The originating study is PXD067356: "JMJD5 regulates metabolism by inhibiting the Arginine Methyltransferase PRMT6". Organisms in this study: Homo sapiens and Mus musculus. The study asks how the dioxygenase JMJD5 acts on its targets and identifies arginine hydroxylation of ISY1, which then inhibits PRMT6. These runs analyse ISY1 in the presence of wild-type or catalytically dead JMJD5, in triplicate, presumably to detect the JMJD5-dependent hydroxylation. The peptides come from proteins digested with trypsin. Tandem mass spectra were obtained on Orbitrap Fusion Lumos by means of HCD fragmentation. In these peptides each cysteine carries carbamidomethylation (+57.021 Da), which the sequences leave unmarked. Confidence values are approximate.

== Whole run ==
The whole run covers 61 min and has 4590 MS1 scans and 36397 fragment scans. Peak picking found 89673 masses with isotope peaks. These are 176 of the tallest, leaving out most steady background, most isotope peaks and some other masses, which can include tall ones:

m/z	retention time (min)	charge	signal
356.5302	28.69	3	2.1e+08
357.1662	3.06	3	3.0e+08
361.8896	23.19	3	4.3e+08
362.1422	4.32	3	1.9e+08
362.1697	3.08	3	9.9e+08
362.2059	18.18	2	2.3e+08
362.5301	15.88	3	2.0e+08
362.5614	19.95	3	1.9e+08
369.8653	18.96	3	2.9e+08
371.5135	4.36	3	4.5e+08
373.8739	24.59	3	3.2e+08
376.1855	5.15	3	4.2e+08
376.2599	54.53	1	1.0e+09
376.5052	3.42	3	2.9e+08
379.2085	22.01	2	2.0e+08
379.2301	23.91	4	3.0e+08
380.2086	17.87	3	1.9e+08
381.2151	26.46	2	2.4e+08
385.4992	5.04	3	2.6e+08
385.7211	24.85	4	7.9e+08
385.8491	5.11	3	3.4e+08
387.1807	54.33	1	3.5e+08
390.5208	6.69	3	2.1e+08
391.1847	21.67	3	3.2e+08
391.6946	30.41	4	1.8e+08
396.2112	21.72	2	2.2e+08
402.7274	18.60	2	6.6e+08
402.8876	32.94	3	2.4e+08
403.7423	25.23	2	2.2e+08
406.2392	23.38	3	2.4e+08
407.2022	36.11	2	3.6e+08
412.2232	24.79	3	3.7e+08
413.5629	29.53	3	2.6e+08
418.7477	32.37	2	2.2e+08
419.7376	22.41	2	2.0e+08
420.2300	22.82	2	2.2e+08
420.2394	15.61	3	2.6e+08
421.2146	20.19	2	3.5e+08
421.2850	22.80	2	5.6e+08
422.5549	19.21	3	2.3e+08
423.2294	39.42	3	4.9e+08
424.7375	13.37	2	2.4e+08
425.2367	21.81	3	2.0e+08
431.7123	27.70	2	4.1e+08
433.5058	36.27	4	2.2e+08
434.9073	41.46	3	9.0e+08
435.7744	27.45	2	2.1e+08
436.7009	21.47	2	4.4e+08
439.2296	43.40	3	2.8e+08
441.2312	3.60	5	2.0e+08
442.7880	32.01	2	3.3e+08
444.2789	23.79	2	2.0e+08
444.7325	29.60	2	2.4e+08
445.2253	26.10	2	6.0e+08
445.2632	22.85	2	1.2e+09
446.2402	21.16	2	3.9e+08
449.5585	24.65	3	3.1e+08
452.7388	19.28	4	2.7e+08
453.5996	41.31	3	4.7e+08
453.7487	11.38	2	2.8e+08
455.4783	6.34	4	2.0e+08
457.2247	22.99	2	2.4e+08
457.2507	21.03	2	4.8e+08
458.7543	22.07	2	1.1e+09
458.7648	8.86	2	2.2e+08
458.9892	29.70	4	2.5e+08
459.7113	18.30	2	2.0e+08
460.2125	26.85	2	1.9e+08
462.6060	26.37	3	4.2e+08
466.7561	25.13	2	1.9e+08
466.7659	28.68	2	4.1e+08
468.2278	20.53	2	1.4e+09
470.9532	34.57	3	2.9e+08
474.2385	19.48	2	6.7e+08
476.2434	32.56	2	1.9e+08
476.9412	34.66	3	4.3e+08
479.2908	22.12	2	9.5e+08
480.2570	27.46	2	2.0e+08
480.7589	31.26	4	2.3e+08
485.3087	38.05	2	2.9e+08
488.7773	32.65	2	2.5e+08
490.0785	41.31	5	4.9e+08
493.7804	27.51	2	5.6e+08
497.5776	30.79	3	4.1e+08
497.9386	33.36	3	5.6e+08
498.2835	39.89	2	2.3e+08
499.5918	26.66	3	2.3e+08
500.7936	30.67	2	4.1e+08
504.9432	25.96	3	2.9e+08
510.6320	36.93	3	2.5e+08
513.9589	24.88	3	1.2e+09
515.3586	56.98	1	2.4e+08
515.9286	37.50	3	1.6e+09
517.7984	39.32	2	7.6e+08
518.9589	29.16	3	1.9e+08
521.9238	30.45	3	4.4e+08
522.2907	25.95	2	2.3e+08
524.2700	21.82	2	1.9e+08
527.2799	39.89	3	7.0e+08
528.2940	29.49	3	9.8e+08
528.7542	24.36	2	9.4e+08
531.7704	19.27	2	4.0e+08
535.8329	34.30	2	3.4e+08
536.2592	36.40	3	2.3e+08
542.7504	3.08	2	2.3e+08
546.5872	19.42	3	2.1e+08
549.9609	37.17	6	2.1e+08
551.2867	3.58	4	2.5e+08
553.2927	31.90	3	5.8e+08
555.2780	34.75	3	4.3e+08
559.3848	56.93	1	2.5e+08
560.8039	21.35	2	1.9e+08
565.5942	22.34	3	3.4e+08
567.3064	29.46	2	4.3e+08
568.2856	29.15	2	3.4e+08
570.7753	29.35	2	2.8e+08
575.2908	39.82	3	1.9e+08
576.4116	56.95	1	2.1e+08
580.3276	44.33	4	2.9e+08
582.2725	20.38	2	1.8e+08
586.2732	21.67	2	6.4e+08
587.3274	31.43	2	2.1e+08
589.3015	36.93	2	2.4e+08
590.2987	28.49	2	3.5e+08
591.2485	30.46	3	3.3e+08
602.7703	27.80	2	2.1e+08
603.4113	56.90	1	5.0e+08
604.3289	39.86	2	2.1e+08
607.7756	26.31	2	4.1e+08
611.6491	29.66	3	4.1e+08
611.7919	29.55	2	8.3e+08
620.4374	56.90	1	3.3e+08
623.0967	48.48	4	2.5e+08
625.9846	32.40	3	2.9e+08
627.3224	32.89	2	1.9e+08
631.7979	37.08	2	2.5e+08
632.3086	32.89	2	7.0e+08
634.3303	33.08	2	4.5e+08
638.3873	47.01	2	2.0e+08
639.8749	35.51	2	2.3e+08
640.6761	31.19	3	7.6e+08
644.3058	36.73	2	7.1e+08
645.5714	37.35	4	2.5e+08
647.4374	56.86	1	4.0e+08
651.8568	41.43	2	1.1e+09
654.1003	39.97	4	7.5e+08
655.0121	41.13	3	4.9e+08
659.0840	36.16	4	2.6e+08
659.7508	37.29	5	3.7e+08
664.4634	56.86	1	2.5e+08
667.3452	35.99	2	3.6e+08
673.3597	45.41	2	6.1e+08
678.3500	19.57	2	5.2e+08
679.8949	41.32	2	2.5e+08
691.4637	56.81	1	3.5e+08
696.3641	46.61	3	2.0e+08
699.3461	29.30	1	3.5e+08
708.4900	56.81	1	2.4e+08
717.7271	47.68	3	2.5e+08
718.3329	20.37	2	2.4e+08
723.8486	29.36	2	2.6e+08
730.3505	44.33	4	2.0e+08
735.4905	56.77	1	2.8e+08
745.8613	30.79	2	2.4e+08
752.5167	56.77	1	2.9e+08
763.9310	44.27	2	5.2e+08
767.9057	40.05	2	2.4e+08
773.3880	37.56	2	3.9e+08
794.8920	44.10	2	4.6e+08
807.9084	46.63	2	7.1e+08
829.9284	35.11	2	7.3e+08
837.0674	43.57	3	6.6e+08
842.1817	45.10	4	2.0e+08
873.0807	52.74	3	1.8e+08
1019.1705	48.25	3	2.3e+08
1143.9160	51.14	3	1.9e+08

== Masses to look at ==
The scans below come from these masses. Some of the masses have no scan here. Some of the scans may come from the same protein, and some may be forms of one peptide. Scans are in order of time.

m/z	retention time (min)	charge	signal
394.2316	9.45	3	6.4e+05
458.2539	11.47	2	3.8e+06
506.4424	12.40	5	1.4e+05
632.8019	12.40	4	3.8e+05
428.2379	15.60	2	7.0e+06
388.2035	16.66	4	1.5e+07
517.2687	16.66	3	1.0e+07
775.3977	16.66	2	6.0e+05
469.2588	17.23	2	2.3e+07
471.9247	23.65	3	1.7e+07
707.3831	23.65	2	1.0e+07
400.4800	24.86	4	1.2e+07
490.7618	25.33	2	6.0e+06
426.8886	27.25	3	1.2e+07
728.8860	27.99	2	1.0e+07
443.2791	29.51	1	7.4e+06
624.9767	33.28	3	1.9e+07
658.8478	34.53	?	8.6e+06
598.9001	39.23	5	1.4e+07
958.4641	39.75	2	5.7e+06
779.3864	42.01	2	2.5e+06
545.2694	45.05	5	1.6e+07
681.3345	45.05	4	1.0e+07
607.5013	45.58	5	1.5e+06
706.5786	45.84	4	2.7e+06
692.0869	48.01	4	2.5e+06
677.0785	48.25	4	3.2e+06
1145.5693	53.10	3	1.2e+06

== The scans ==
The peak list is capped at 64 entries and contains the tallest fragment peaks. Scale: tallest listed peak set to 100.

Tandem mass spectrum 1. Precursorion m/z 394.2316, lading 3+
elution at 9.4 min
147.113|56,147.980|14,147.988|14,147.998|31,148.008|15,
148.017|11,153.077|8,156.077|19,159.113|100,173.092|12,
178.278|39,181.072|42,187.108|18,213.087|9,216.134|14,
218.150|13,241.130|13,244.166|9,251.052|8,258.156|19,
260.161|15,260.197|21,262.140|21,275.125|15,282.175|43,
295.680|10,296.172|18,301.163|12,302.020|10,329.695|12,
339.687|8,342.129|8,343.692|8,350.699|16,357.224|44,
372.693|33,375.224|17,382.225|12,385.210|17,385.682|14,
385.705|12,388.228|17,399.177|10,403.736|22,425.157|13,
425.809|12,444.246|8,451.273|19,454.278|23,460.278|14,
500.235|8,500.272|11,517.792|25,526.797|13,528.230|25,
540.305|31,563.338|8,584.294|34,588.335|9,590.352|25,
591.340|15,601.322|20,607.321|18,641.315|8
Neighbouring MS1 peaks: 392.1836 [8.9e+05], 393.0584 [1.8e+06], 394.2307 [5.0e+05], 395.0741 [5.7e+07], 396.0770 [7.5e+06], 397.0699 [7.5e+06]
Fragment ions:
y1 +K: 147.113
y2 +D: 262.140
y3 +L: 375.224
y5 +SK: 590.352
y5++: 295.680
b2 +TR: 258.156
b3 +V: 357.224
b4 +P: 454.278
b5 +H: 591.340
b5++: 296.172
b6++ +S: 339.687
b7++ +K: 403.736
b8++ +L: 460.278
b9++ +D: 517.792
b2-NH3: 241.130
b8-H2O++: 451.273
a5: 563.338
prec-H2O+++: 388.228
int. SKLD: 444.246
Leading candidate: TRVPHSKLDK (prob. 0.99)

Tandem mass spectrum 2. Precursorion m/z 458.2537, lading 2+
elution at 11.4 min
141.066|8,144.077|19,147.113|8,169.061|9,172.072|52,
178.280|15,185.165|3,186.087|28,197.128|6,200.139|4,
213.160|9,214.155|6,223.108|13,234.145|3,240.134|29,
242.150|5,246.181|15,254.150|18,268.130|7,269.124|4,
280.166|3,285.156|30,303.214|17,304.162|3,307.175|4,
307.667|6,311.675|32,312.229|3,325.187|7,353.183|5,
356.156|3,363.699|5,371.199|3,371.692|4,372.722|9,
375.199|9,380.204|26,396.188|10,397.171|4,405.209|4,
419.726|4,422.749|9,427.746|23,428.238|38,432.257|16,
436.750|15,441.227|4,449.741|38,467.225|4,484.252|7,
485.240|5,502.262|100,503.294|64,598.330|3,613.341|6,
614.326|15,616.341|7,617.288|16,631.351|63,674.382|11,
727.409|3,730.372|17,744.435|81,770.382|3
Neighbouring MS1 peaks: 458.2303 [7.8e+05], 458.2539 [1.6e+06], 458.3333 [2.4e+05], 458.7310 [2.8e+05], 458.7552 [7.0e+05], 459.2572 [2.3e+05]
Fragment ions:
y1 +K: 147.113
y2 +R: 303.214
y3 +E: 432.257
y4 +A: 503.294
y5 +Q: 631.351
y6 +L: 744.435
y6++: 372.722
b1 +[Carbamyl]-Q: 172.072
b2 +L: 285.156
b4 +QA: 484.252
y5-H2O: 613.341
y5-NH3: 614.326
y5-H2O++: 307.175
y5-NH3++: 307.667
y6-NH3: 727.409
b2-NH3: 268.130
b3-NH3: 396.188
b4-NH3: 467.225
a1: 144.077
prec-NH3++: 449.741
int. LQ-CO: 214.155
int. LQ: 242.150
Leading candidate: [Carbamyl]-QLQAERK (prob. 0.85); else something unlisted (prob. 0.15)

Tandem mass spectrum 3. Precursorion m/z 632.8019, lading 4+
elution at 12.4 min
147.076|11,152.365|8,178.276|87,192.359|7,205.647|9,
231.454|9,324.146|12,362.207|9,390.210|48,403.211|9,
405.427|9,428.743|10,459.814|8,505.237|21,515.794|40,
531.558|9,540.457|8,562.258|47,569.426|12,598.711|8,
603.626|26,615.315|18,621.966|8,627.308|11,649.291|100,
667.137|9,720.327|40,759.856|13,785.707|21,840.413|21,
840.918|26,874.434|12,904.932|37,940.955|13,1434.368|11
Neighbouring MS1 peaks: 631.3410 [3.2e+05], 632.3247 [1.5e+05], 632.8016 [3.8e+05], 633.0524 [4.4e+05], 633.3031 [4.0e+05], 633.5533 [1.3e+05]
Fragment ions:
y3 +QRS: 390.210
y4 +D: 505.237
y5 +G: 562.258
y6 +S: 649.291
y7 +A: 720.327
b9: 874.434
b16++: 840.413
b17++ +E: 904.932
b17+++: 603.626
b18+++ +A: 627.308
a2: 147.076
b16++ isotope: 840.918
Leading candidate: SSGGLRTSQHPRETGQEASGDQRS (prob. 0.90)

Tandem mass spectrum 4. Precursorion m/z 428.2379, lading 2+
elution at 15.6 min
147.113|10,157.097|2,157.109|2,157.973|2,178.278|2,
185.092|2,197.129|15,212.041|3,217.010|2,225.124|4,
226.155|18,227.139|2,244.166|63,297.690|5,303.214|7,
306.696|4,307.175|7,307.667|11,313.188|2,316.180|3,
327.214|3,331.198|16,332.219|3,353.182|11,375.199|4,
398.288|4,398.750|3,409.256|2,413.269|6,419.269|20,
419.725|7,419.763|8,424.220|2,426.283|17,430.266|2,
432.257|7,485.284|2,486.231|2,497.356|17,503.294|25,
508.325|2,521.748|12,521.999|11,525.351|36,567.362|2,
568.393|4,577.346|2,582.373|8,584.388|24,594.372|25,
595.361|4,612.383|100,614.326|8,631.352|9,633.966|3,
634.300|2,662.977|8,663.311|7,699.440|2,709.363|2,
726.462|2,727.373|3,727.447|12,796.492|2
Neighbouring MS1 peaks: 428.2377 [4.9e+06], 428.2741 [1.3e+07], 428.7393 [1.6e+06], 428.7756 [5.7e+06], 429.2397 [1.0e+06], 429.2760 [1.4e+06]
Relative to scan 2, the neutral mass is about 60.03 Da lighter. Shared peaks include scan 2's y1, y2, y3, y4 and y5. Moved by the same mass: scan 2's b2 to 225.124, b4 to 424.220.
Fragment ions:
y1 +K: 147.113
y2 +R: 303.214
y3 +E: 432.257
y4 +A: 503.294
y5 +Q: 631.352
y5++: 316.180
b2 +[Gln->pyro-Glu]-QL: 225.124
b3 +Q: 353.182
b4 +A: 424.220
b6 +ER: 709.363
y4-H2O: 485.284
y5-NH3: 614.326
y5-H2O++: 307.175
y5-NH3++: 307.667
a2: 197.129
prec-NH3++: 419.725
int. LQA: 313.188
Leading candidate: [Gln->pyro-Glu]-QLQAERK (prob. 0.75); else something unlisted (prob. 0.25)
Likely also present: RAVVVSPK, 2+, precursor 428.27. Ions: y2 244.166, b3 327.214, y3 331.198, b4 426.283, y4 430.266, b5 525.351, b6 612.383, y7 699.440

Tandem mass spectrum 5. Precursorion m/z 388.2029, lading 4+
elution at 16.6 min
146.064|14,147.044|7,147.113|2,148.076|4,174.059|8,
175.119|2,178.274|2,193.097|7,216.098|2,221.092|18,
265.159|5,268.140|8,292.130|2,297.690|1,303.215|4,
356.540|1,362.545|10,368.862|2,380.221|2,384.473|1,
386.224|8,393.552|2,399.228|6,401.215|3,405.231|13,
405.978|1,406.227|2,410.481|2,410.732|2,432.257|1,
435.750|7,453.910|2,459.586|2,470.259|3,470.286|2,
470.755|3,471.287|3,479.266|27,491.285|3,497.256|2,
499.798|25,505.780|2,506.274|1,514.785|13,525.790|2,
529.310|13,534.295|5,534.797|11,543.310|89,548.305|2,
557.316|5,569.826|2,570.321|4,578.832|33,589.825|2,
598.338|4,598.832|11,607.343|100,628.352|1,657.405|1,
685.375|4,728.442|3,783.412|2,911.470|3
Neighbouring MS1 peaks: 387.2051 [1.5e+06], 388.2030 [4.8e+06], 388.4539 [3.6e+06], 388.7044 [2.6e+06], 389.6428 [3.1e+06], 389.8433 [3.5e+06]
Fragment ions:
y1 +K: 147.113
y2 +R: 303.215
y3 +E: 432.257
y4 +P: 529.310
y4++: 265.159
y5 +K: 657.405
y6 +A: 728.442
y8++ +GR: 471.287
y9++ +G: 499.798
y10++ +S: 543.310
y10+++: 362.545
y11++ +A: 578.832
y11+++: 386.224
y12++ +G: 607.343
y12+++: 405.231
y13+++ +Y: 459.586
b1 +[Acetyl]-M: 174.059
y9-NH3++: 491.285
y10-NH3++: 534.797
y11-H2O++: 569.826
y11-NH3++: 570.321
y12-H2O++: 598.338
y12-NH3++: 598.832
a1: 146.064
int. YG-CO: 193.097
int. GAS: 216.098
int. YG: 221.092
int. YGA: 292.130
Leading candidate: [Acetyl]-MYGASGGRAKPERK (prob. 0.99)

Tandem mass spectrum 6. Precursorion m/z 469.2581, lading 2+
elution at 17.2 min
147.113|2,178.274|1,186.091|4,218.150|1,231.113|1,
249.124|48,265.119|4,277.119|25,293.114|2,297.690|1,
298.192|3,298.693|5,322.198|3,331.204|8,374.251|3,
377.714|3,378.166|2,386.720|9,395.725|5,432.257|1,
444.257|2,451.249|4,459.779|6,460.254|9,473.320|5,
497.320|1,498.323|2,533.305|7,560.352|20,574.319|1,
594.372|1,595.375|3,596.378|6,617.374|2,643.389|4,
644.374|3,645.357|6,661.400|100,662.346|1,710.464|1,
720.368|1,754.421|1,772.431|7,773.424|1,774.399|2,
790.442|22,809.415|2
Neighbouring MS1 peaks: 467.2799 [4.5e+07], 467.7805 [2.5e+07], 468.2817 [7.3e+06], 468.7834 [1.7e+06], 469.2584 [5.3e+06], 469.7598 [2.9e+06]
Fragment ions:
y1 +K: 147.113
y2 +A: 218.150
y3 +R: 374.251
y4 +V: 473.320
y5 +S: 560.352
y6 +T: 661.400
y6++: 331.204
y7 +E: 790.442
y7++: 395.725
b2 +FE: 277.119
b3 +T: 378.166
b6 +SVR: 720.368
y6-H2O: 643.389
y6-NH3: 644.374
y6-H2O++: 322.198
y7-H2O: 772.431
y7-H2O++: 386.720
a2: 249.124
prec-H2O++: 460.254
int. TSVR: 444.257
Leading candidate: FETSVRAK (prob. 0.99)

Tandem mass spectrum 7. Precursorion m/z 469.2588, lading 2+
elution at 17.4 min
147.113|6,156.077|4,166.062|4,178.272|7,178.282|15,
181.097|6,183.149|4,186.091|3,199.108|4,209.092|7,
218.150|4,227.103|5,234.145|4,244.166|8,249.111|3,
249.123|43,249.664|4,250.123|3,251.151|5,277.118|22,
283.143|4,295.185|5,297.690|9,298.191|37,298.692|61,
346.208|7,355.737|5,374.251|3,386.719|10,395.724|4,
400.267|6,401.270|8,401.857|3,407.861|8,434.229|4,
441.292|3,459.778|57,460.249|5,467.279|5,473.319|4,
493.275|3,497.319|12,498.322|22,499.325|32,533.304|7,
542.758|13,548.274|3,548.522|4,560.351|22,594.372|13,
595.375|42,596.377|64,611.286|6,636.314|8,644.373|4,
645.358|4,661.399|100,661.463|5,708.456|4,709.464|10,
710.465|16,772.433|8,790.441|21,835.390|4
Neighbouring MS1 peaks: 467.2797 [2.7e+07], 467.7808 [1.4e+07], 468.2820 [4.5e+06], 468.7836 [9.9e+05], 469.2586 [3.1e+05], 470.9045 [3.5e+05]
Same precursor as scan 6 and at about the same time. Recurring here: scan 6's y1, y2, y3, y4, y5, y6, y7 and y7++.
Fragment ions:
y1 +K: 147.113
y2 +A: 218.150
y3 +R: 374.251
y4 +V: 473.319
y5 +S: 560.351
y6 +T: 661.399
y7 +E: 790.441
y7++: 395.724
b2 +FE: 277.118
y6-NH3: 644.373
y7-H2O: 772.433
y7-H2O++: 386.719
a2: 249.123
prec-H2O++: 460.249
Leading candidate: FETSVRAK (prob. 0.99)

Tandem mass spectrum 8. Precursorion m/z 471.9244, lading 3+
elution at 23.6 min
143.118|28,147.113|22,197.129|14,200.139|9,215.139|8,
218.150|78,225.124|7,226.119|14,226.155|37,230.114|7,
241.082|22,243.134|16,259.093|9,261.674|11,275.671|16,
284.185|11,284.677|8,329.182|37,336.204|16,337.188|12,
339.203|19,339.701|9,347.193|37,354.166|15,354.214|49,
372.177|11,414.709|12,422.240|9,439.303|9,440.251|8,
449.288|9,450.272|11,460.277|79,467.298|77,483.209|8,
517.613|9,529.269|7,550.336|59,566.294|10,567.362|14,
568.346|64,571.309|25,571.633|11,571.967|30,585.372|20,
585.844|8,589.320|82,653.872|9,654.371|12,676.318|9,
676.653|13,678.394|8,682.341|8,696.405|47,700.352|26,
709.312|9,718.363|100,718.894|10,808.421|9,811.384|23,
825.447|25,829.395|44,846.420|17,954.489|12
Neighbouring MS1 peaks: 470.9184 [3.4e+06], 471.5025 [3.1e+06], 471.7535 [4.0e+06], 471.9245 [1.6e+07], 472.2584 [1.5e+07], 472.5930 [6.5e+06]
Fragment ions:
y1 +K: 147.113
y2 +A: 218.150
y3 +E: 347.193
y4 +L: 460.277
y5 +E: 589.320
y6 +E: 718.363
y7 +Q: 846.420
b2 +KP: 226.155
b3 +Q: 354.214
b4 +L: 467.298
b5 +T: 568.346
b5++: 284.677
b6 +Q: 696.405
b7 +E: 825.447
b8 +E: 954.489
y2-H2O: 200.139
y3-H2O: 329.182
y5-H2O: 571.309
y6-H2O: 700.352
y7-NH3: 829.395
y7-H2O++: 414.709
b3-H2O: 336.204
b3-NH3: 337.188
b4-H2O: 449.288
b4-NH3: 450.272
b5-H2O: 550.336
b5-H2O++: 275.671
b6-H2O: 678.394
b6-H2O++: 339.701
b7-NH3: 808.421
a4: 439.303
int. LT-H2O: 197.129
int. LT: 215.139
int. EL-H2O: 225.124
int. PQ: 226.119
int. TQ: 230.114
int. EE-H2O: 241.082
int. EL: 243.134
int. EE: 259.093
int. PQL: 339.203
int. EEL-H2O: 354.166
int. EEL: 372.177
int. PQLT: 440.251
Leading candidate: KPQLTQEELEAK (prob. 0.99)

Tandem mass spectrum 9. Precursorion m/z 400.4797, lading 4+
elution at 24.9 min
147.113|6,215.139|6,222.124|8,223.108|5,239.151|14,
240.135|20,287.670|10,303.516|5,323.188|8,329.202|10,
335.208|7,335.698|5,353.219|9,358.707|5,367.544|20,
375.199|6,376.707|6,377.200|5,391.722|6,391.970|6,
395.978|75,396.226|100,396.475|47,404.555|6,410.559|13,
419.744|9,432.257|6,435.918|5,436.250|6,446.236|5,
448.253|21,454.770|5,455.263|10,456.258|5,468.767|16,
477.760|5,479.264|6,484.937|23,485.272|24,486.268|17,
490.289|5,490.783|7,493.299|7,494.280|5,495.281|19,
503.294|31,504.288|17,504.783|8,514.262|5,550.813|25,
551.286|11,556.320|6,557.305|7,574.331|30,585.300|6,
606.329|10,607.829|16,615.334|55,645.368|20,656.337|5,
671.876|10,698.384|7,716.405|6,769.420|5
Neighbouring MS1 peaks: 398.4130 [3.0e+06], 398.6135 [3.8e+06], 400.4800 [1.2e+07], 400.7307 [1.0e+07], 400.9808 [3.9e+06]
Fragment ions:
y1 +K: 147.113
y3 +RE: 432.257
y4 +A: 503.294
y5 +A: 574.331
y5++: 287.670
y6 +A: 645.368
y6++: 323.188
y7 +A: 716.405
y7++: 358.707
y9++ +RL: 493.299
y9+++: 329.202
y10++ +D: 550.813
y10+++: 367.544
y11++ +E: 615.334
y11+++: 410.559
y12++ +L: 671.876
y12+++: 448.253
b13+++: 484.937
y4-NH3: 486.268
y5-H2O: 556.320
y5-NH3: 557.305
y11-H2O++: 606.329
b2-H2O: 239.151
b2-NH3: 240.135
b3-NH3: 353.219
b6-H2O++: 376.707
b6-NH3++: 377.200
b8-H2O++: 468.767
b9-H2O++: 504.288
b9-NH3++: 504.783
prec-H2O++++: 395.978
prec-NH3++++: 396.226
int. DRLA: 456.258
int. LEDR: 514.262
prec-NH3++++ isotope: 396.475
b13+++ isotope: 485.272
Leading candidate: QKLEDRLAAAAREK (prob. 0.99)

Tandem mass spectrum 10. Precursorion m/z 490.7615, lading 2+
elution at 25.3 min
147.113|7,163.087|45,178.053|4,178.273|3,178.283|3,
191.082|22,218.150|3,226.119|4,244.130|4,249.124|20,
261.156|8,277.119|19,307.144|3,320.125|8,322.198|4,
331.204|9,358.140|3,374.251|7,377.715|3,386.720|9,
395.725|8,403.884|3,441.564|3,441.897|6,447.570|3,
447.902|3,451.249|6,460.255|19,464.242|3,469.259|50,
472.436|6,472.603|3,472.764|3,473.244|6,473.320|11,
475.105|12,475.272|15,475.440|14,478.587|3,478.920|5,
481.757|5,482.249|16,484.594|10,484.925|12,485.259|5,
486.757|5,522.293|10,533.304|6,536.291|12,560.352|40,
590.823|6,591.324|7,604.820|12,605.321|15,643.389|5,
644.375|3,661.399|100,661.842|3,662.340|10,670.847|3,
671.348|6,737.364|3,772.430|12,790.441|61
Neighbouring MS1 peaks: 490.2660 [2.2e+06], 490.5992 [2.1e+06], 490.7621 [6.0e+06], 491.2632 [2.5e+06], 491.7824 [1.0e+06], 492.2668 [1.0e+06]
Against scan 7, the neutral mass is about 43.01 Da heavier. The peaks in common include scan 7's y1, y2, y3, y4, y5, y6, y7 and y7++. Shifted by that mass: scan 7's b2 to 320.125.
Fragment ions:
y1 +K: 147.113
y2 +A: 218.150
y3 +R: 374.251
y4 +V: 473.320
y5 +S: 560.352
y6 +T: 661.399
y6++: 331.204
y7 +E: 790.441
y7++: 395.725
b1 +[Carbamyl]-F: 191.082
b2 +E: 320.125
y6-H2O: 643.389
y6-NH3: 644.375
y6-H2O++: 322.198
y7-H2O: 772.430
y7-H2O++: 386.720
a1: 163.087
prec-H2O++: 481.757
prec-NH3++: 482.249
Leading candidate: [Carbamyl]-FETSVRAK (prob. 0.85); else something unlisted (prob. 0.15)

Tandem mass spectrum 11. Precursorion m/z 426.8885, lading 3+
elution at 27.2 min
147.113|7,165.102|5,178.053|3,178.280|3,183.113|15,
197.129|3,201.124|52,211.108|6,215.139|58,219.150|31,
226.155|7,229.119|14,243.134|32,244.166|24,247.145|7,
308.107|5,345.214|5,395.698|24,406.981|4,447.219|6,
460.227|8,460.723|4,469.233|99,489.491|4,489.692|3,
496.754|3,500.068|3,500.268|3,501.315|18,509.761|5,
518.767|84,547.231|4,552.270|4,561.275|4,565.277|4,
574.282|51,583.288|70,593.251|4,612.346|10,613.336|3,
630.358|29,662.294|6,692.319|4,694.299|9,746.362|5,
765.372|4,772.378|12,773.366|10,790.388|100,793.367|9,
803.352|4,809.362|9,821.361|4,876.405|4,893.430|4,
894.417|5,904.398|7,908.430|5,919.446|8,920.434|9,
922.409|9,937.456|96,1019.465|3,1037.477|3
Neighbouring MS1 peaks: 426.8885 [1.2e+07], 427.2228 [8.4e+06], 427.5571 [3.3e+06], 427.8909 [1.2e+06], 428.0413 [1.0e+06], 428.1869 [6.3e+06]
Fragment ions:
y1 +K: 147.113
y2 +P: 244.166
y3 +T: 345.214
y4 +R: 501.315
y5 +E: 630.358
y6 +C: 790.388
y6++: 395.698
y7 +F: 937.456
y7++: 469.233
y8++ +V: 518.767
y9++ +E: 583.288
b2 +IE: 243.134
y2-H2O: 226.155
y5-H2O: 612.346
y5-NH3: 613.336
y6-H2O: 772.378
y6-NH3: 773.366
y7-H2O: 919.446
y7-NH3: 920.434
y7-H2O++: 460.227
y7-NH3++: 460.723
y8-H2O++: 509.761
y9-H2O++: 574.282
a2: 215.139
int. EV-CO: 201.124
int. EV-H2O: 211.108
int. VF-CO: 219.150
int. EV: 229.119
int. VF: 247.145
int. FC: 308.107
int. CERT: 547.231
int. FCER: 593.251
Leading candidate: IEVFCERTPK (prob. 0.99)

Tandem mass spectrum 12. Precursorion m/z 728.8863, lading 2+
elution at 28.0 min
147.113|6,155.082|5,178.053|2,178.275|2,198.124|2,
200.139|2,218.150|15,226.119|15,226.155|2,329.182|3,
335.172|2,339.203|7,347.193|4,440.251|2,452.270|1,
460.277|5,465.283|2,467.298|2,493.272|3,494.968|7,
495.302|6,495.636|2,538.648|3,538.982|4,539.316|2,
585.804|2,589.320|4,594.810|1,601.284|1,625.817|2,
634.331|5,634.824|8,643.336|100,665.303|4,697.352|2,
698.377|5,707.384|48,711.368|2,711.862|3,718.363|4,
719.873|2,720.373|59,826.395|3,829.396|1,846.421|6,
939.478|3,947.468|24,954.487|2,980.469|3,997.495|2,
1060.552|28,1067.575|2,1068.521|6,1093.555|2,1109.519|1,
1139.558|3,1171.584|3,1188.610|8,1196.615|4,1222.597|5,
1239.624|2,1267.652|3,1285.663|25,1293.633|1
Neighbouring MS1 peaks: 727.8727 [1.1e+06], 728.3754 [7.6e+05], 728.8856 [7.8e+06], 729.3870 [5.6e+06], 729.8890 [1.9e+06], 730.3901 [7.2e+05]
Against scan 8, the neutral mass is about 43.01 Da heavier. Shared peaks include scan 8's y1, y2, y3, y4, y5, y6 and y7. Moved by the same mass: that scan's b8 to 997.495.
Fragment ions:
y1 +K: 147.113
y2 +A: 218.150
y3 +E: 347.193
y4 +L: 460.277
y5 +E: 589.320
y6 +E: 718.363
y7 +Q: 846.421
y8 +T: 947.468
y9 +L: 1060.552
y10 +Q: 1188.610
y10++: 594.810
y11 +P: 1285.663
y11++: 643.336
b8: 997.495
b10 +LE: 1239.624
y2-H2O: 200.139
y3-H2O: 329.182
y7-NH3: 829.396
y10-NH3: 1171.584
y10-H2O++: 585.804
y11-H2O: 1267.652
y11-H2O++: 634.331
y11-NH3++: 634.824
b4-NH3: 493.272
b8-NH3: 980.469
b9-NH3: 1093.555
b10-NH3: 1222.597
b11-NH3: 1293.633
prec-NH3++: 720.373
int. PQ-CO: 198.124
int. PQ: 226.119
int. PQL: 339.203
int. PQLT: 440.251
int. PQLTQE: 697.352
Leading candidate: [Carbamyl]-KPQLTQEELEAK (prob. 0.90)

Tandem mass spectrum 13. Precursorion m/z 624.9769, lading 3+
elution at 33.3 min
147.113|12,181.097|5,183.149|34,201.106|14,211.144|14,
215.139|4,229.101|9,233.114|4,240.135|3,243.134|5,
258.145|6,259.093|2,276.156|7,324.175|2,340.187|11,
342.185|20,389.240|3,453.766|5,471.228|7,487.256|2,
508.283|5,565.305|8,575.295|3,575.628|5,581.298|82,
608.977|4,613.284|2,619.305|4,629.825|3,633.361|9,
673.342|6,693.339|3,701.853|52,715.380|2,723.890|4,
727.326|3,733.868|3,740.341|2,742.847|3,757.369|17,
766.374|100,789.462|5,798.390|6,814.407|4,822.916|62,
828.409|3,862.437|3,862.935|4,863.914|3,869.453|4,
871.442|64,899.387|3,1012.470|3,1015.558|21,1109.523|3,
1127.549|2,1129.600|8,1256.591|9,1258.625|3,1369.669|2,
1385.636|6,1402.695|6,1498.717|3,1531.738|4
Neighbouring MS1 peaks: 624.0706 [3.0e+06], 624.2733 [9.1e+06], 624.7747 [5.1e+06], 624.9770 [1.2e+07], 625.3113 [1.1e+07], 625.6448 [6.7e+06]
Fragment ions:
y1 +K: 147.113
y2 +E: 276.156
y3 +L: 389.240
y5 +PF: 633.361
y6 +R: 789.462
y8 +PE: 1015.558
y8++: 508.283
y9 +N: 1129.600
y9++: 565.305
y10++ +E: 629.825
y11++ +S: 673.342
y12 +G: 1402.695
y12++: 701.853
y13 +E: 1531.738
y13++: 766.374
y14++ +I: 822.916
y15++ +P: 871.442
y15+++: 581.298
b2 +MP: 229.101
b3 +I: 342.185
b4 +E: 471.228
b13++: 742.847
b15++ +LE: 863.914
y2-H2O: 258.145
y12-NH3++: 693.339
y13-H2O++: 757.369
y14-NH3++: 814.407
y15-H2O++: 862.437
y15-NH3++: 862.935
b3-H2O: 324.175
a2: 201.106
prec-NH3+++: 619.305
int. PI-CO: 183.149
int. PI: 211.144
int. IE-CO: 215.139
int. IE: 243.134
int. PIE: 340.187
int. PFLE: 487.256
int. PIEGSE: 613.284
Leading candidate: MPIEGSENPERPFLEK (prob. 0.99)

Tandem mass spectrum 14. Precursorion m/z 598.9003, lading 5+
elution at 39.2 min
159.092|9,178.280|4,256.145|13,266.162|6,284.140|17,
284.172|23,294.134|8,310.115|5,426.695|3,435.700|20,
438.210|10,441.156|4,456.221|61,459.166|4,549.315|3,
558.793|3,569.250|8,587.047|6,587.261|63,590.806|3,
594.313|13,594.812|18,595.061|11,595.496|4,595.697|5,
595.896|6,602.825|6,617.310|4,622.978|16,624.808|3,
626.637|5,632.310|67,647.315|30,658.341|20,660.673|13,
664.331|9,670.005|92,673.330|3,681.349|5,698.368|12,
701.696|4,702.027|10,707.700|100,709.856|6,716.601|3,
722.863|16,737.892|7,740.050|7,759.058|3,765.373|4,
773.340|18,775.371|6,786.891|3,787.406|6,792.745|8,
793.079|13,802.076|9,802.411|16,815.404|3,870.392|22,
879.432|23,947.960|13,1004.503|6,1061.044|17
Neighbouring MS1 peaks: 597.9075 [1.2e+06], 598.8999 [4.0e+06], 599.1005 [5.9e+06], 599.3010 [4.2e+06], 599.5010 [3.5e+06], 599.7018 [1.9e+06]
Fragment ions:
y2 +HK: 284.172
y4 +GD: 456.221
y5 +M: 587.261
y5++: 294.134
y6 +W: 773.340
y7 +P: 870.392
y7++: 435.700
y10++ +HLI: 617.310
y11++ +Q: 681.349
y12++ +G: 709.856
b5: 647.315
b9++: 558.793
b10++ +A: 594.313
b11++ +Q: 658.341
b12++ +E: 722.863
b13++ +Q: 786.891
b14++ +G: 815.404
b15++ +Q: 879.432
b16++ +H: 947.960
b16+++: 632.310
b17++ +L: 1004.503
b17+++: 670.005
b18++ +I: 1061.044
b18+++: 707.700
b19+++ +P: 740.050
b20+++ +W: 802.076
y2-H2O: 266.162
y4-H2O: 438.210
y5-H2O: 569.250
y7-H2O++: 426.695
y13-NH3++: 765.373
prec-NH3^5: 595.496
int. PW-CO: 256.145
int. PW: 284.140
int. GDH: 310.115
int. MGDH: 441.156
imm. W: 159.092
b10++ isotope: 594.812
prec-NH3^5 isotope: 595.697
prec-NH3^5 2nd isotope: 595.896
b20+++ isotope: 802.411
Leading candidate: LFRDDERALAQEQGQHLIPWMGDHK (prob. 0.99)

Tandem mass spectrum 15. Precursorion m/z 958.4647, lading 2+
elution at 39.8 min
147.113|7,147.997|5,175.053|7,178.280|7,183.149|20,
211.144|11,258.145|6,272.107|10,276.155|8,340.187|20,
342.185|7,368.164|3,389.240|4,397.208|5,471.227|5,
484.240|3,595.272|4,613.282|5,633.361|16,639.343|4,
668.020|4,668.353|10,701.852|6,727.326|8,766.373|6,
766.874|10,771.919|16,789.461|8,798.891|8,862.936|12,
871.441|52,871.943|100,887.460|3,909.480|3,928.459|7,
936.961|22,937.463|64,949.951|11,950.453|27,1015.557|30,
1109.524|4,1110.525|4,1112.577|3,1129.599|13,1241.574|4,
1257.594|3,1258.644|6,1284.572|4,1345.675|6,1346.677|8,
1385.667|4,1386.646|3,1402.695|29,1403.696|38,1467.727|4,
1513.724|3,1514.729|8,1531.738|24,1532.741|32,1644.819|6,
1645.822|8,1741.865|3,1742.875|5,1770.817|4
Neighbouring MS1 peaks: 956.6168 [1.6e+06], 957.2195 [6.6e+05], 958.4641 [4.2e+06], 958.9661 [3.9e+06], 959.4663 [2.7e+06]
Against scan 13, the neutral mass is about 43.01 Da heavier. Shared peaks include that scan's y6, y8, y9, y12, y12++, y13, y13++ and y15++. Shifted by that mass: that scan's b2 to 272.107.
Fragment ions:
y1 +K: 147.113
y2 +E: 276.155
y3 +L: 389.240
y5 +PF: 633.361
y6 +R: 789.461
y8 +PE: 1015.557
y9 +N: 1129.599
y10 +E: 1258.644
y11 +S: 1345.675
y12 +G: 1402.695
y12++: 701.852
y13 +E: 1531.738
y13++: 766.373
y14 +I: 1644.819
y15 +P: 1741.865
y15++: 871.441
b1 +[Carbamyl]-M: 175.053
b2 +P: 272.107
y2-H2O: 258.145
y9-NH3: 1112.577
y12-NH3: 1385.667
y13-H2O: 1513.724
y15-NH3++: 862.936
prec-NH3++: 949.951
int. PIE: 340.187
int. PIEG: 397.208
int. PIEGS: 484.240
int. PIEGSE: 613.282
y13++ isotope: 766.874
y15++ isotope: 871.943
y11 isotope: 1346.677
y12 isotope: 1403.696
y13 isotope: 1532.741
y14 isotope: 1645.822
y15 isotope: 1742.875
Leading candidate: [Carbamyl]-MPIEGSENPERPFLEK (prob. 0.90)

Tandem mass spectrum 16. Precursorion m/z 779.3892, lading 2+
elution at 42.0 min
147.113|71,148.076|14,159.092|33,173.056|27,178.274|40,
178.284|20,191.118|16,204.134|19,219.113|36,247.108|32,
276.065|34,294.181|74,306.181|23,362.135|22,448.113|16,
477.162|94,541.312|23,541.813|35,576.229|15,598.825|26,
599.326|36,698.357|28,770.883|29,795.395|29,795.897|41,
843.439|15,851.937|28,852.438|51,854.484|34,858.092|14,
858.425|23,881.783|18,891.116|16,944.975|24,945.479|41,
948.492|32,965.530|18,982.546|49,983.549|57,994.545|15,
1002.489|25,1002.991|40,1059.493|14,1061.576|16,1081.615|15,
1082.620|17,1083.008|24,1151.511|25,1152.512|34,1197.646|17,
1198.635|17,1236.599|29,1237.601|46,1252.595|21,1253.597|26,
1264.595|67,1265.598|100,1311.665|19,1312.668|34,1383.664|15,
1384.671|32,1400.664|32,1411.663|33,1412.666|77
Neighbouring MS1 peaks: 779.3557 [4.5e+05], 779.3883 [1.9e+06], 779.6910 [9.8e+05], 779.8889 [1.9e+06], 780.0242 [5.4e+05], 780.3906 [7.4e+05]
Fragment ions: no ion series assigned
Leading candidate: unknown

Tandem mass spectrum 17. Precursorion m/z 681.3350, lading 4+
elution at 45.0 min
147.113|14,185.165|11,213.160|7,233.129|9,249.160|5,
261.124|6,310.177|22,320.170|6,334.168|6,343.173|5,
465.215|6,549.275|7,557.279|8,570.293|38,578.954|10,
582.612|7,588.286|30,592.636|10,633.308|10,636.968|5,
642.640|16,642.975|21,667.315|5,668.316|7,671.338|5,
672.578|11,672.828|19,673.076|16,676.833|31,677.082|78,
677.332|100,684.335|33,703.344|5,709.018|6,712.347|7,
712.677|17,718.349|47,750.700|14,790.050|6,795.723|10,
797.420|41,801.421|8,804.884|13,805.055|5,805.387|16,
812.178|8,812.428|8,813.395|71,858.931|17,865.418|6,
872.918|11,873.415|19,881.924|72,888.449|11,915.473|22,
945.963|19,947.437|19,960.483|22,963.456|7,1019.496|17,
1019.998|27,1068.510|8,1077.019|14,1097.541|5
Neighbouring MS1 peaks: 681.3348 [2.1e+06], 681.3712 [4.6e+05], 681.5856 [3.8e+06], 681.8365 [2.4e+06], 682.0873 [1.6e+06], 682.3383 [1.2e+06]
Fragment ions:
y1 +K: 147.113
y2 +Y: 310.177
y4 +PY: 570.293
y5 +N: 684.335
y6 +L: 797.420
y7 +Y: 960.483
y8 +H: 1097.541
y8++: 549.275
y13++: 888.449
y13+++: 592.636
y14++ +D: 945.963
y15++ +F: 1019.496
y20+++: 865.418
b5: 557.279
b6++ +Q: 343.173
b8 +FD: 947.437
b13++: 813.395
b14++ +H: 881.924
b14+++: 588.286
b15++ +Y: 963.456
b15+++: 642.640
b16++ +L: 1019.998
b17++ +N: 1077.019
b17+++: 718.349
b18+++ +P: 750.700
b19+++ +Y: 805.055
b6-NH3: 668.316
b6-H2O++: 334.168
b8-H2O++: 465.215
b13-NH3++: 804.884
b14-H2O++: 872.918
b14-NH3++: 873.415
b17-NH3++: 1068.510
prec-H2O++++: 676.833
prec-NH3++++: 677.082
int. PY-CO: 233.129
int. PY: 261.124
b15+++ isotope: 642.975
prec-NH3++++ isotope: 677.332
b13-NH3++ isotope: 805.387
Leading candidate: QARNSQFDFLRFDHYLNPYYK (prob. 0.99)

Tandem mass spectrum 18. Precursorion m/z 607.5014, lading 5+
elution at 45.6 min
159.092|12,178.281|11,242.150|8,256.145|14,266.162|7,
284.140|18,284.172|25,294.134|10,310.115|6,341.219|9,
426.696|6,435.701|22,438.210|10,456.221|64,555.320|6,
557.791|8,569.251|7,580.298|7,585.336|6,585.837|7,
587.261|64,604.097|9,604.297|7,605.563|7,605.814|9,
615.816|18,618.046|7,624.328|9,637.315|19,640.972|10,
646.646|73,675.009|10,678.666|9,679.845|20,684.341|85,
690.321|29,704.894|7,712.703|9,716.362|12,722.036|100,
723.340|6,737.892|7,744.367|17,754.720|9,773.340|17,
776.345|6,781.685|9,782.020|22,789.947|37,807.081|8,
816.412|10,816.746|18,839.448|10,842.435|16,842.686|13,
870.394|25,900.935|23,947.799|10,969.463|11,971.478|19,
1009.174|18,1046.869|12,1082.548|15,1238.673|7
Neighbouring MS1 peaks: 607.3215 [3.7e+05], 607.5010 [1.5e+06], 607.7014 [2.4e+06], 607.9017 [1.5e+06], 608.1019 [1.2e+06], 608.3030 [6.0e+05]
Relative to scan 14, the neutral mass is about 43.01 Da heavier. Recurring here: that scan's y2, y4, y5, y5++, y6, y7 and y7++. Shifted by that mass, divided by the ion's charge: that scan's b5 to 690.321, b9++ to 580.298, b10++ to 615.816, b11++ to 679.845, b12++ to 744.367.
Fragment ions:
y2 +HK: 284.172
y4 +GD: 456.221
y5 +M: 587.261
y5++: 294.134
y6 +W: 773.340
y7 +P: 870.394
y7++: 435.701
b5: 690.321
b9++: 580.298
b10++ +A: 615.816
b11++ +Q: 679.845
b12++ +E: 744.367
b15++ +QGQ: 900.935
b16++ +H: 969.463
b16+++: 646.646
b17+++ +L: 684.341
b18++ +I: 1082.548
b18+++: 722.036
b20+++ +PW: 816.412
y2-H2O: 266.162
y4-H2O: 438.210
y5-H2O: 569.251
y7-H2O++: 426.696
prec-NH3^5: 604.097
int. PW-CO: 256.145
int. PW: 284.140
int. GDH: 310.115
imm. W: 159.092
prec-NH3^5 isotope: 604.297
b20+++ isotope: 816.746
Leading candidate: [Carbamyl]-LFRDDERALAQEQGQHLIPWMGDHK (prob. 0.85); else something unlisted (prob. 0.15)

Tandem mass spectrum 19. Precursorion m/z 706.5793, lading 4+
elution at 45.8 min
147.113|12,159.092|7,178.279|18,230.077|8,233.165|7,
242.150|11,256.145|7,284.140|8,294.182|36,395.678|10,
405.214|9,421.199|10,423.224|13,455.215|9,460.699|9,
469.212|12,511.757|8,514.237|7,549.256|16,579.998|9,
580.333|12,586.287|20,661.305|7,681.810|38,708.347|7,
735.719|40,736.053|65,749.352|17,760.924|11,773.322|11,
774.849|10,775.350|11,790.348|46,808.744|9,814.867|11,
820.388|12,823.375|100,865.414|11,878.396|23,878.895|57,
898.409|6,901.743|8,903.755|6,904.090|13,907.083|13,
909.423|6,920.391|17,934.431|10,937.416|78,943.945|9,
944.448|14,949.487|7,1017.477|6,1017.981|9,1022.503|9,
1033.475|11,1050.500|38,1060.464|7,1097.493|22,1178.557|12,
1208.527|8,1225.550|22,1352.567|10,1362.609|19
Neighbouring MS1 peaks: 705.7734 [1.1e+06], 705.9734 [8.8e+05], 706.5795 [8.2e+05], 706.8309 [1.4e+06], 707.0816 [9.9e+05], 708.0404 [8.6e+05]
Fragment ions:
y1 +K: 147.113
y2 +F: 294.182
y3 +E: 423.224
y4 +Y: 586.287
y5 +Y: 749.352
y6 +A: 820.388
y7 +N: 934.431
y8 +Y: 1097.493
y8++: 549.256
y9 +Q: 1225.550
y10 +H: 1362.609
y10++: 681.810
y11++ +W: 774.849
y12++ +P: 823.375
y14++ +LQ: 943.945
y15++ +F: 1017.477
y19+++: 865.414
y20+++ +D: 903.755
b2 +ND: 230.077
b4 +QR: 514.237
b5 +F: 661.305
b6 +E: 790.348
b6++: 395.678
b7 +F: 937.416
b7++: 469.212
b8 +L: 1050.500
b9 +Q: 1178.557
y3-H2O: 405.214
y9-NH3: 1208.527
y12-NH3++: 814.867
y13-H2O++: 878.396
y13-NH3++: 878.895
b6-NH3: 773.322
b7-NH3: 920.391
b7-NH3++: 460.699
b8-NH3: 1033.475
a7: 909.423
a8: 1022.503
int. LQ: 242.150
int. PW-CO: 256.145
int. PW: 284.140
int. PWH: 421.199
imm. W: 159.092
y11++ isotope: 775.350
y20+++ isotope: 904.090
y14++ isotope: 944.448
y15++ isotope: 1017.981
Leading candidate: NDQRFEFLQPWHQYNAYYEFK (prob. 0.99)

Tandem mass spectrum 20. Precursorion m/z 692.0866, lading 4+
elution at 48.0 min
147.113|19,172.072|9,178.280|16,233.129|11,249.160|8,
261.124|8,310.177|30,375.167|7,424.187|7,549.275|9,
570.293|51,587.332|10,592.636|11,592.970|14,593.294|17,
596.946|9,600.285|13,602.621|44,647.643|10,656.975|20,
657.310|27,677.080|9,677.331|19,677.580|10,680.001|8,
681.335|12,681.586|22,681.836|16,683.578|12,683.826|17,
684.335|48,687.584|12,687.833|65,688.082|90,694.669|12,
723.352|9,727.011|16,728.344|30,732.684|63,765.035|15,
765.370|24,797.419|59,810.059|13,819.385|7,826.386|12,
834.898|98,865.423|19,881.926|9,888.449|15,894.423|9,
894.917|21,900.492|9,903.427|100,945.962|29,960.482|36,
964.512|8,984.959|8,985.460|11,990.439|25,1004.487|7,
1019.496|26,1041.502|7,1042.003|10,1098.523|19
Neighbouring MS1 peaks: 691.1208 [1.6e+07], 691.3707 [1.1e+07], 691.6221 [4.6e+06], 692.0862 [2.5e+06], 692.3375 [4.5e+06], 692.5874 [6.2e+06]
Compared with scan 17, the neutral mass is about 43.01 Da heavier. The peaks in common include scan 17's y6, y7, y8++, y13++, y13+++, y14++, y15++ and y20+++. Shifted by that mass, divided by the ion's charge: scan 17's b5 to 600.285, b8 to 990.439, b13++ to 834.898, b14++ to 903.427, b14+++ to 602.621.
Fragment ions:
y1 +K: 147.113
y2 +Y: 310.177
y4 +PY: 570.293
y5 +N: 684.335
y6 +L: 797.419
y7 +Y: 960.482
y8++ +H: 549.275
y13++: 888.449
y13+++: 592.636
y14++ +D: 945.962
y15++ +F: 1019.496
y15+++: 680.001
y20+++: 865.423
b1 +[Carbamyl]-Q: 172.072
b5: 600.285
b6 +Q: 728.344
b8 +FD: 990.439
b13++: 834.898
b14++ +H: 903.427
b14+++: 602.621
b15++ +Y: 984.959
b15+++: 656.975
b16++ +L: 1041.502
b16+++: 694.669
b17++ +N: 1098.523
b17+++: 732.684
b18+++ +P: 765.035
b19+++ +Y: 819.385
b13-NH3++: 826.386
b14-H2O++: 894.423
b14-NH3++: 894.917
prec-H2O++++: 687.584
prec-NH3++++: 687.833
int. PY-CO: 233.129
int. PY: 261.124
int. NPY: 375.167
int. PYY: 424.187
y13+++ isotope: 592.970
b15+++ isotope: 657.310
prec-NH3++++ isotope: 688.082
b18+++ isotope: 765.370
b15++ isotope: 985.460
b16++ isotope: 1042.003
Leading candidate: [Carbamyl]-QARNSQFDFLRFDHYLNPYYK (prob. 0.85); else something unlisted (prob. 0.15)

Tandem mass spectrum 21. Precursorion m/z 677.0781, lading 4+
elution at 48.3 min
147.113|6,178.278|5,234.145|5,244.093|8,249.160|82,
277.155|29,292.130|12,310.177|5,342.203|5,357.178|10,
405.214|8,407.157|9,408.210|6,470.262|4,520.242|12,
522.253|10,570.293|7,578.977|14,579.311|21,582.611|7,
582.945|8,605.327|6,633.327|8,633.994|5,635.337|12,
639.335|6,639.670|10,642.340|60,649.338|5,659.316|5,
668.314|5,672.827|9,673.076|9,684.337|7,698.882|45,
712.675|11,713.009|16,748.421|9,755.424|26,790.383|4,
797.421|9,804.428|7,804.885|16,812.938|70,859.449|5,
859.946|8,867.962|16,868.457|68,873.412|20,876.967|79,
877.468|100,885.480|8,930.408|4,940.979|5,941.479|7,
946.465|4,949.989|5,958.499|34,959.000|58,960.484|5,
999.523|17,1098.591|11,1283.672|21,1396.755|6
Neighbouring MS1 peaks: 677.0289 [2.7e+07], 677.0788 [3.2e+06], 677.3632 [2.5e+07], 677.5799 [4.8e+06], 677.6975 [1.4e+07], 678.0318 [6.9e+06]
Against scan 17, the neutral mass is about 17.03 Da lighter. The peaks in common include scan 17's y1, y2, y4, y5, y6 and y7. Shifted by that mass, divided by the ion's charge: scan 17's b8 to 930.408, b13++ to 804.885, b14++ to 873.412, b14+++ to 582.611, b17+++ to 712.675.
Fragment ions:
y1 +K: 147.113
y2 +Y: 310.177
y4 +PY: 570.293
y5 +N: 684.337
y6 +L: 797.421
y7 +Y: 960.484
b6: 668.314
b8 +FD: 930.408
b13++: 804.885
b14++ +H: 873.412
b14+++: 582.611
b17+++ +YLN: 712.675
prec-NH3++++: 672.827
b14+++ isotope: 582.945
prec-NH3++++ isotope: 673.076
b17+++ isotope: 713.009
Leading candidate: [Gln->pyro-Glu]-QARNSQFDFLRFDHYLNPYYK (prob. 0.90)
Likely also present: IYQDLLGQVNHLLNSSSK, 3+, precursor 677.03. Ions: y2 234.145, b2 277.155, b3 405.214, y4 408.210, b4 520.242, y5 522.253, b5 633.327, y6 635.337, y7 748.421, y8 885.480, y9 999.523, y10 1098.591, y12 1283.672, y13 1396.755

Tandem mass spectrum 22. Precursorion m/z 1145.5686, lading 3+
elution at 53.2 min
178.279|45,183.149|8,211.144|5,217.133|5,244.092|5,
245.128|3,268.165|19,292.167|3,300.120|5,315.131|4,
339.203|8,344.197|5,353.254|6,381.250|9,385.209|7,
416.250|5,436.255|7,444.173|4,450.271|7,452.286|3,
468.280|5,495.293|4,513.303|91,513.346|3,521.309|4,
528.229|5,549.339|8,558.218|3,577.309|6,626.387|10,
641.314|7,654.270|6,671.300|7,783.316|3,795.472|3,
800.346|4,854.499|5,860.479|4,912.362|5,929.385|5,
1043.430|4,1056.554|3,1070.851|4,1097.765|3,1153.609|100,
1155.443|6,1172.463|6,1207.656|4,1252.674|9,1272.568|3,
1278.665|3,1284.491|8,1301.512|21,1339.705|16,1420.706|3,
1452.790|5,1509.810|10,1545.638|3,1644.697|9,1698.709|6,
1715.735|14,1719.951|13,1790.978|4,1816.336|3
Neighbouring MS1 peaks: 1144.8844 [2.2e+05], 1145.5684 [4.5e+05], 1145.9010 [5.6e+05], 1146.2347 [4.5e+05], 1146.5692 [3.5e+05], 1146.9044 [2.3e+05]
Fragment ions:
y4: 416.250
y5 +P: 513.303
y6 +L: 626.387
y8 +VE: 854.499
y10 +SD: 1056.554
y11 +P: 1153.609
y11++: 577.309
y12 +V: 1252.674
y13 +S: 1339.705
y14 +L: 1452.790
y15 +G: 1509.810
y17 +PL: 1719.951
y17++: 860.479
y18 +A: 1790.978
b2 +NE: 244.092
b3 +A: 315.131
b4 +E: 444.173
b5 +N: 558.218
b6 +L: 671.300
b7 +E: 800.346
b8 +E: 929.385
b9 +N: 1043.430
b10 +E: 1172.463
b11 +E: 1301.512
b13 +PF: 1545.638
b14 +V: 1644.697
b15 +A: 1715.735
y5-H2O: 495.293
b6-NH3: 654.270
b7-NH3: 783.316
b8-NH3: 912.362
b10-NH3: 1155.443
b11-NH3: 1284.491
b15-NH3: 1698.709
int. PL-CO: 183.149
int. PL: 211.144
int. PF-CO: 217.133
int. PF: 245.128
int. VAP: 268.165
int. PSD: 300.120
int. APLG: 339.203
int. PFV: 344.197
int. VAPL: 381.250
int. PLGLS: 468.280
int. PSDVE: 528.229
int. PSDVEL: 641.314
Leading candidate: NEAENLEENEEPFVAPLGLSVPSDVELPPTAK (prob. 0.99)

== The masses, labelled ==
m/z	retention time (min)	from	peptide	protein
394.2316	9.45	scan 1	TRVPHSKLDK	CCNT1
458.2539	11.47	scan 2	[Carbamyl]-QLQAERK	SFSWAP (or a close relative)
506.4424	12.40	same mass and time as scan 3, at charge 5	SSGGLRTSQHPRETGQEASGDQRS	CCNT2
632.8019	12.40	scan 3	SSGGLRTSQHPRETGQEASGDQRS	CCNT2
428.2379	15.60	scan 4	[Gln->pyro-Glu]-QLQAERK (uncertain)	SFSWAP (or a close relative), if the peptide is right
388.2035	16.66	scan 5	[Acetyl]-MYGASGGRAKPERK	SFSWAP
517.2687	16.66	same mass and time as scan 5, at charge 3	[Acetyl]-MYGASGGRAKPERK	SFSWAP
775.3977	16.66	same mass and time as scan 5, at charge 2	[Acetyl]-MYGASGGRAKPERK	SFSWAP
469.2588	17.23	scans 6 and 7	FETSVRAK	SFSWAP
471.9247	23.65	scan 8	KPQLTQEELEAK	SFSWAP
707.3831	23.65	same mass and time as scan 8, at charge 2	KPQLTQEELEAK	SFSWAP
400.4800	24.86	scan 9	QKLEDRLAAAAREK	SFSWAP
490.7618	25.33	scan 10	[Carbamyl]-FETSVRAK	SFSWAP
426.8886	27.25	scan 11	IEVFCERTPK	PPIL3
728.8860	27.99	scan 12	[Carbamyl]-KPQLTQEELEAK	SFSWAP
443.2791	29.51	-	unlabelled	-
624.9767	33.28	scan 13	MPIEGSENPERPFLEK	CCNT1
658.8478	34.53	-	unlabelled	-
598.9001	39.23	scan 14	LFRDDERALAQEQGQHLIPWMGDHK	SFSWAP
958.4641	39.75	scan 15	[Carbamyl]-MPIEGSENPERPFLEK	CCNT1
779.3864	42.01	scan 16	unlabelled	-
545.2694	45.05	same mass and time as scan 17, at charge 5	QARNSQFDFLRFDHYLNPYYK	SFSWAP
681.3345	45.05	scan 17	QARNSQFDFLRFDHYLNPYYK	SFSWAP
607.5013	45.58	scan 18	[Carbamyl]-LFRDDERALAQEQGQHLIPWMGDHK	SFSWAP
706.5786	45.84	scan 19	NDQRFEFLQPWHQYNAYYEFK	SFSWAP
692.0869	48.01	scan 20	[Carbamyl]-QARNSQFDFLRFDHYLNPYYK	SFSWAP
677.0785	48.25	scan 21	[Gln->pyro-Glu]-QARNSQFDFLRFDHYLNPYYK	SFSWAP
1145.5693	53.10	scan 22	NEAENLEENEEPFVAPLGLSVPSDVELPPTAK	SFSWAP

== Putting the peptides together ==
- Scans 1, 13 and 15: 2 peptides of Cyclin-T1 (CCNT1, O60563). These scans cover residues 439-454 and 632-641 of its 726 residues.
- Scans 2, 5, 6, 7, 8, 9, 10, 12, 14, 17, 18, 19, 20, 21 and 22: 9 peptides of Splicing factor, suppressor of white-apricot homolog (SFSWAP, Q12872). These scans cover residues 1-14, 44-68, 176-207, 234-254, 474-502, 638-649, 653-666 and 678-684 of its 951 residues. 1 of the peptides could also come from a close relative. Scan 4 may belong here too.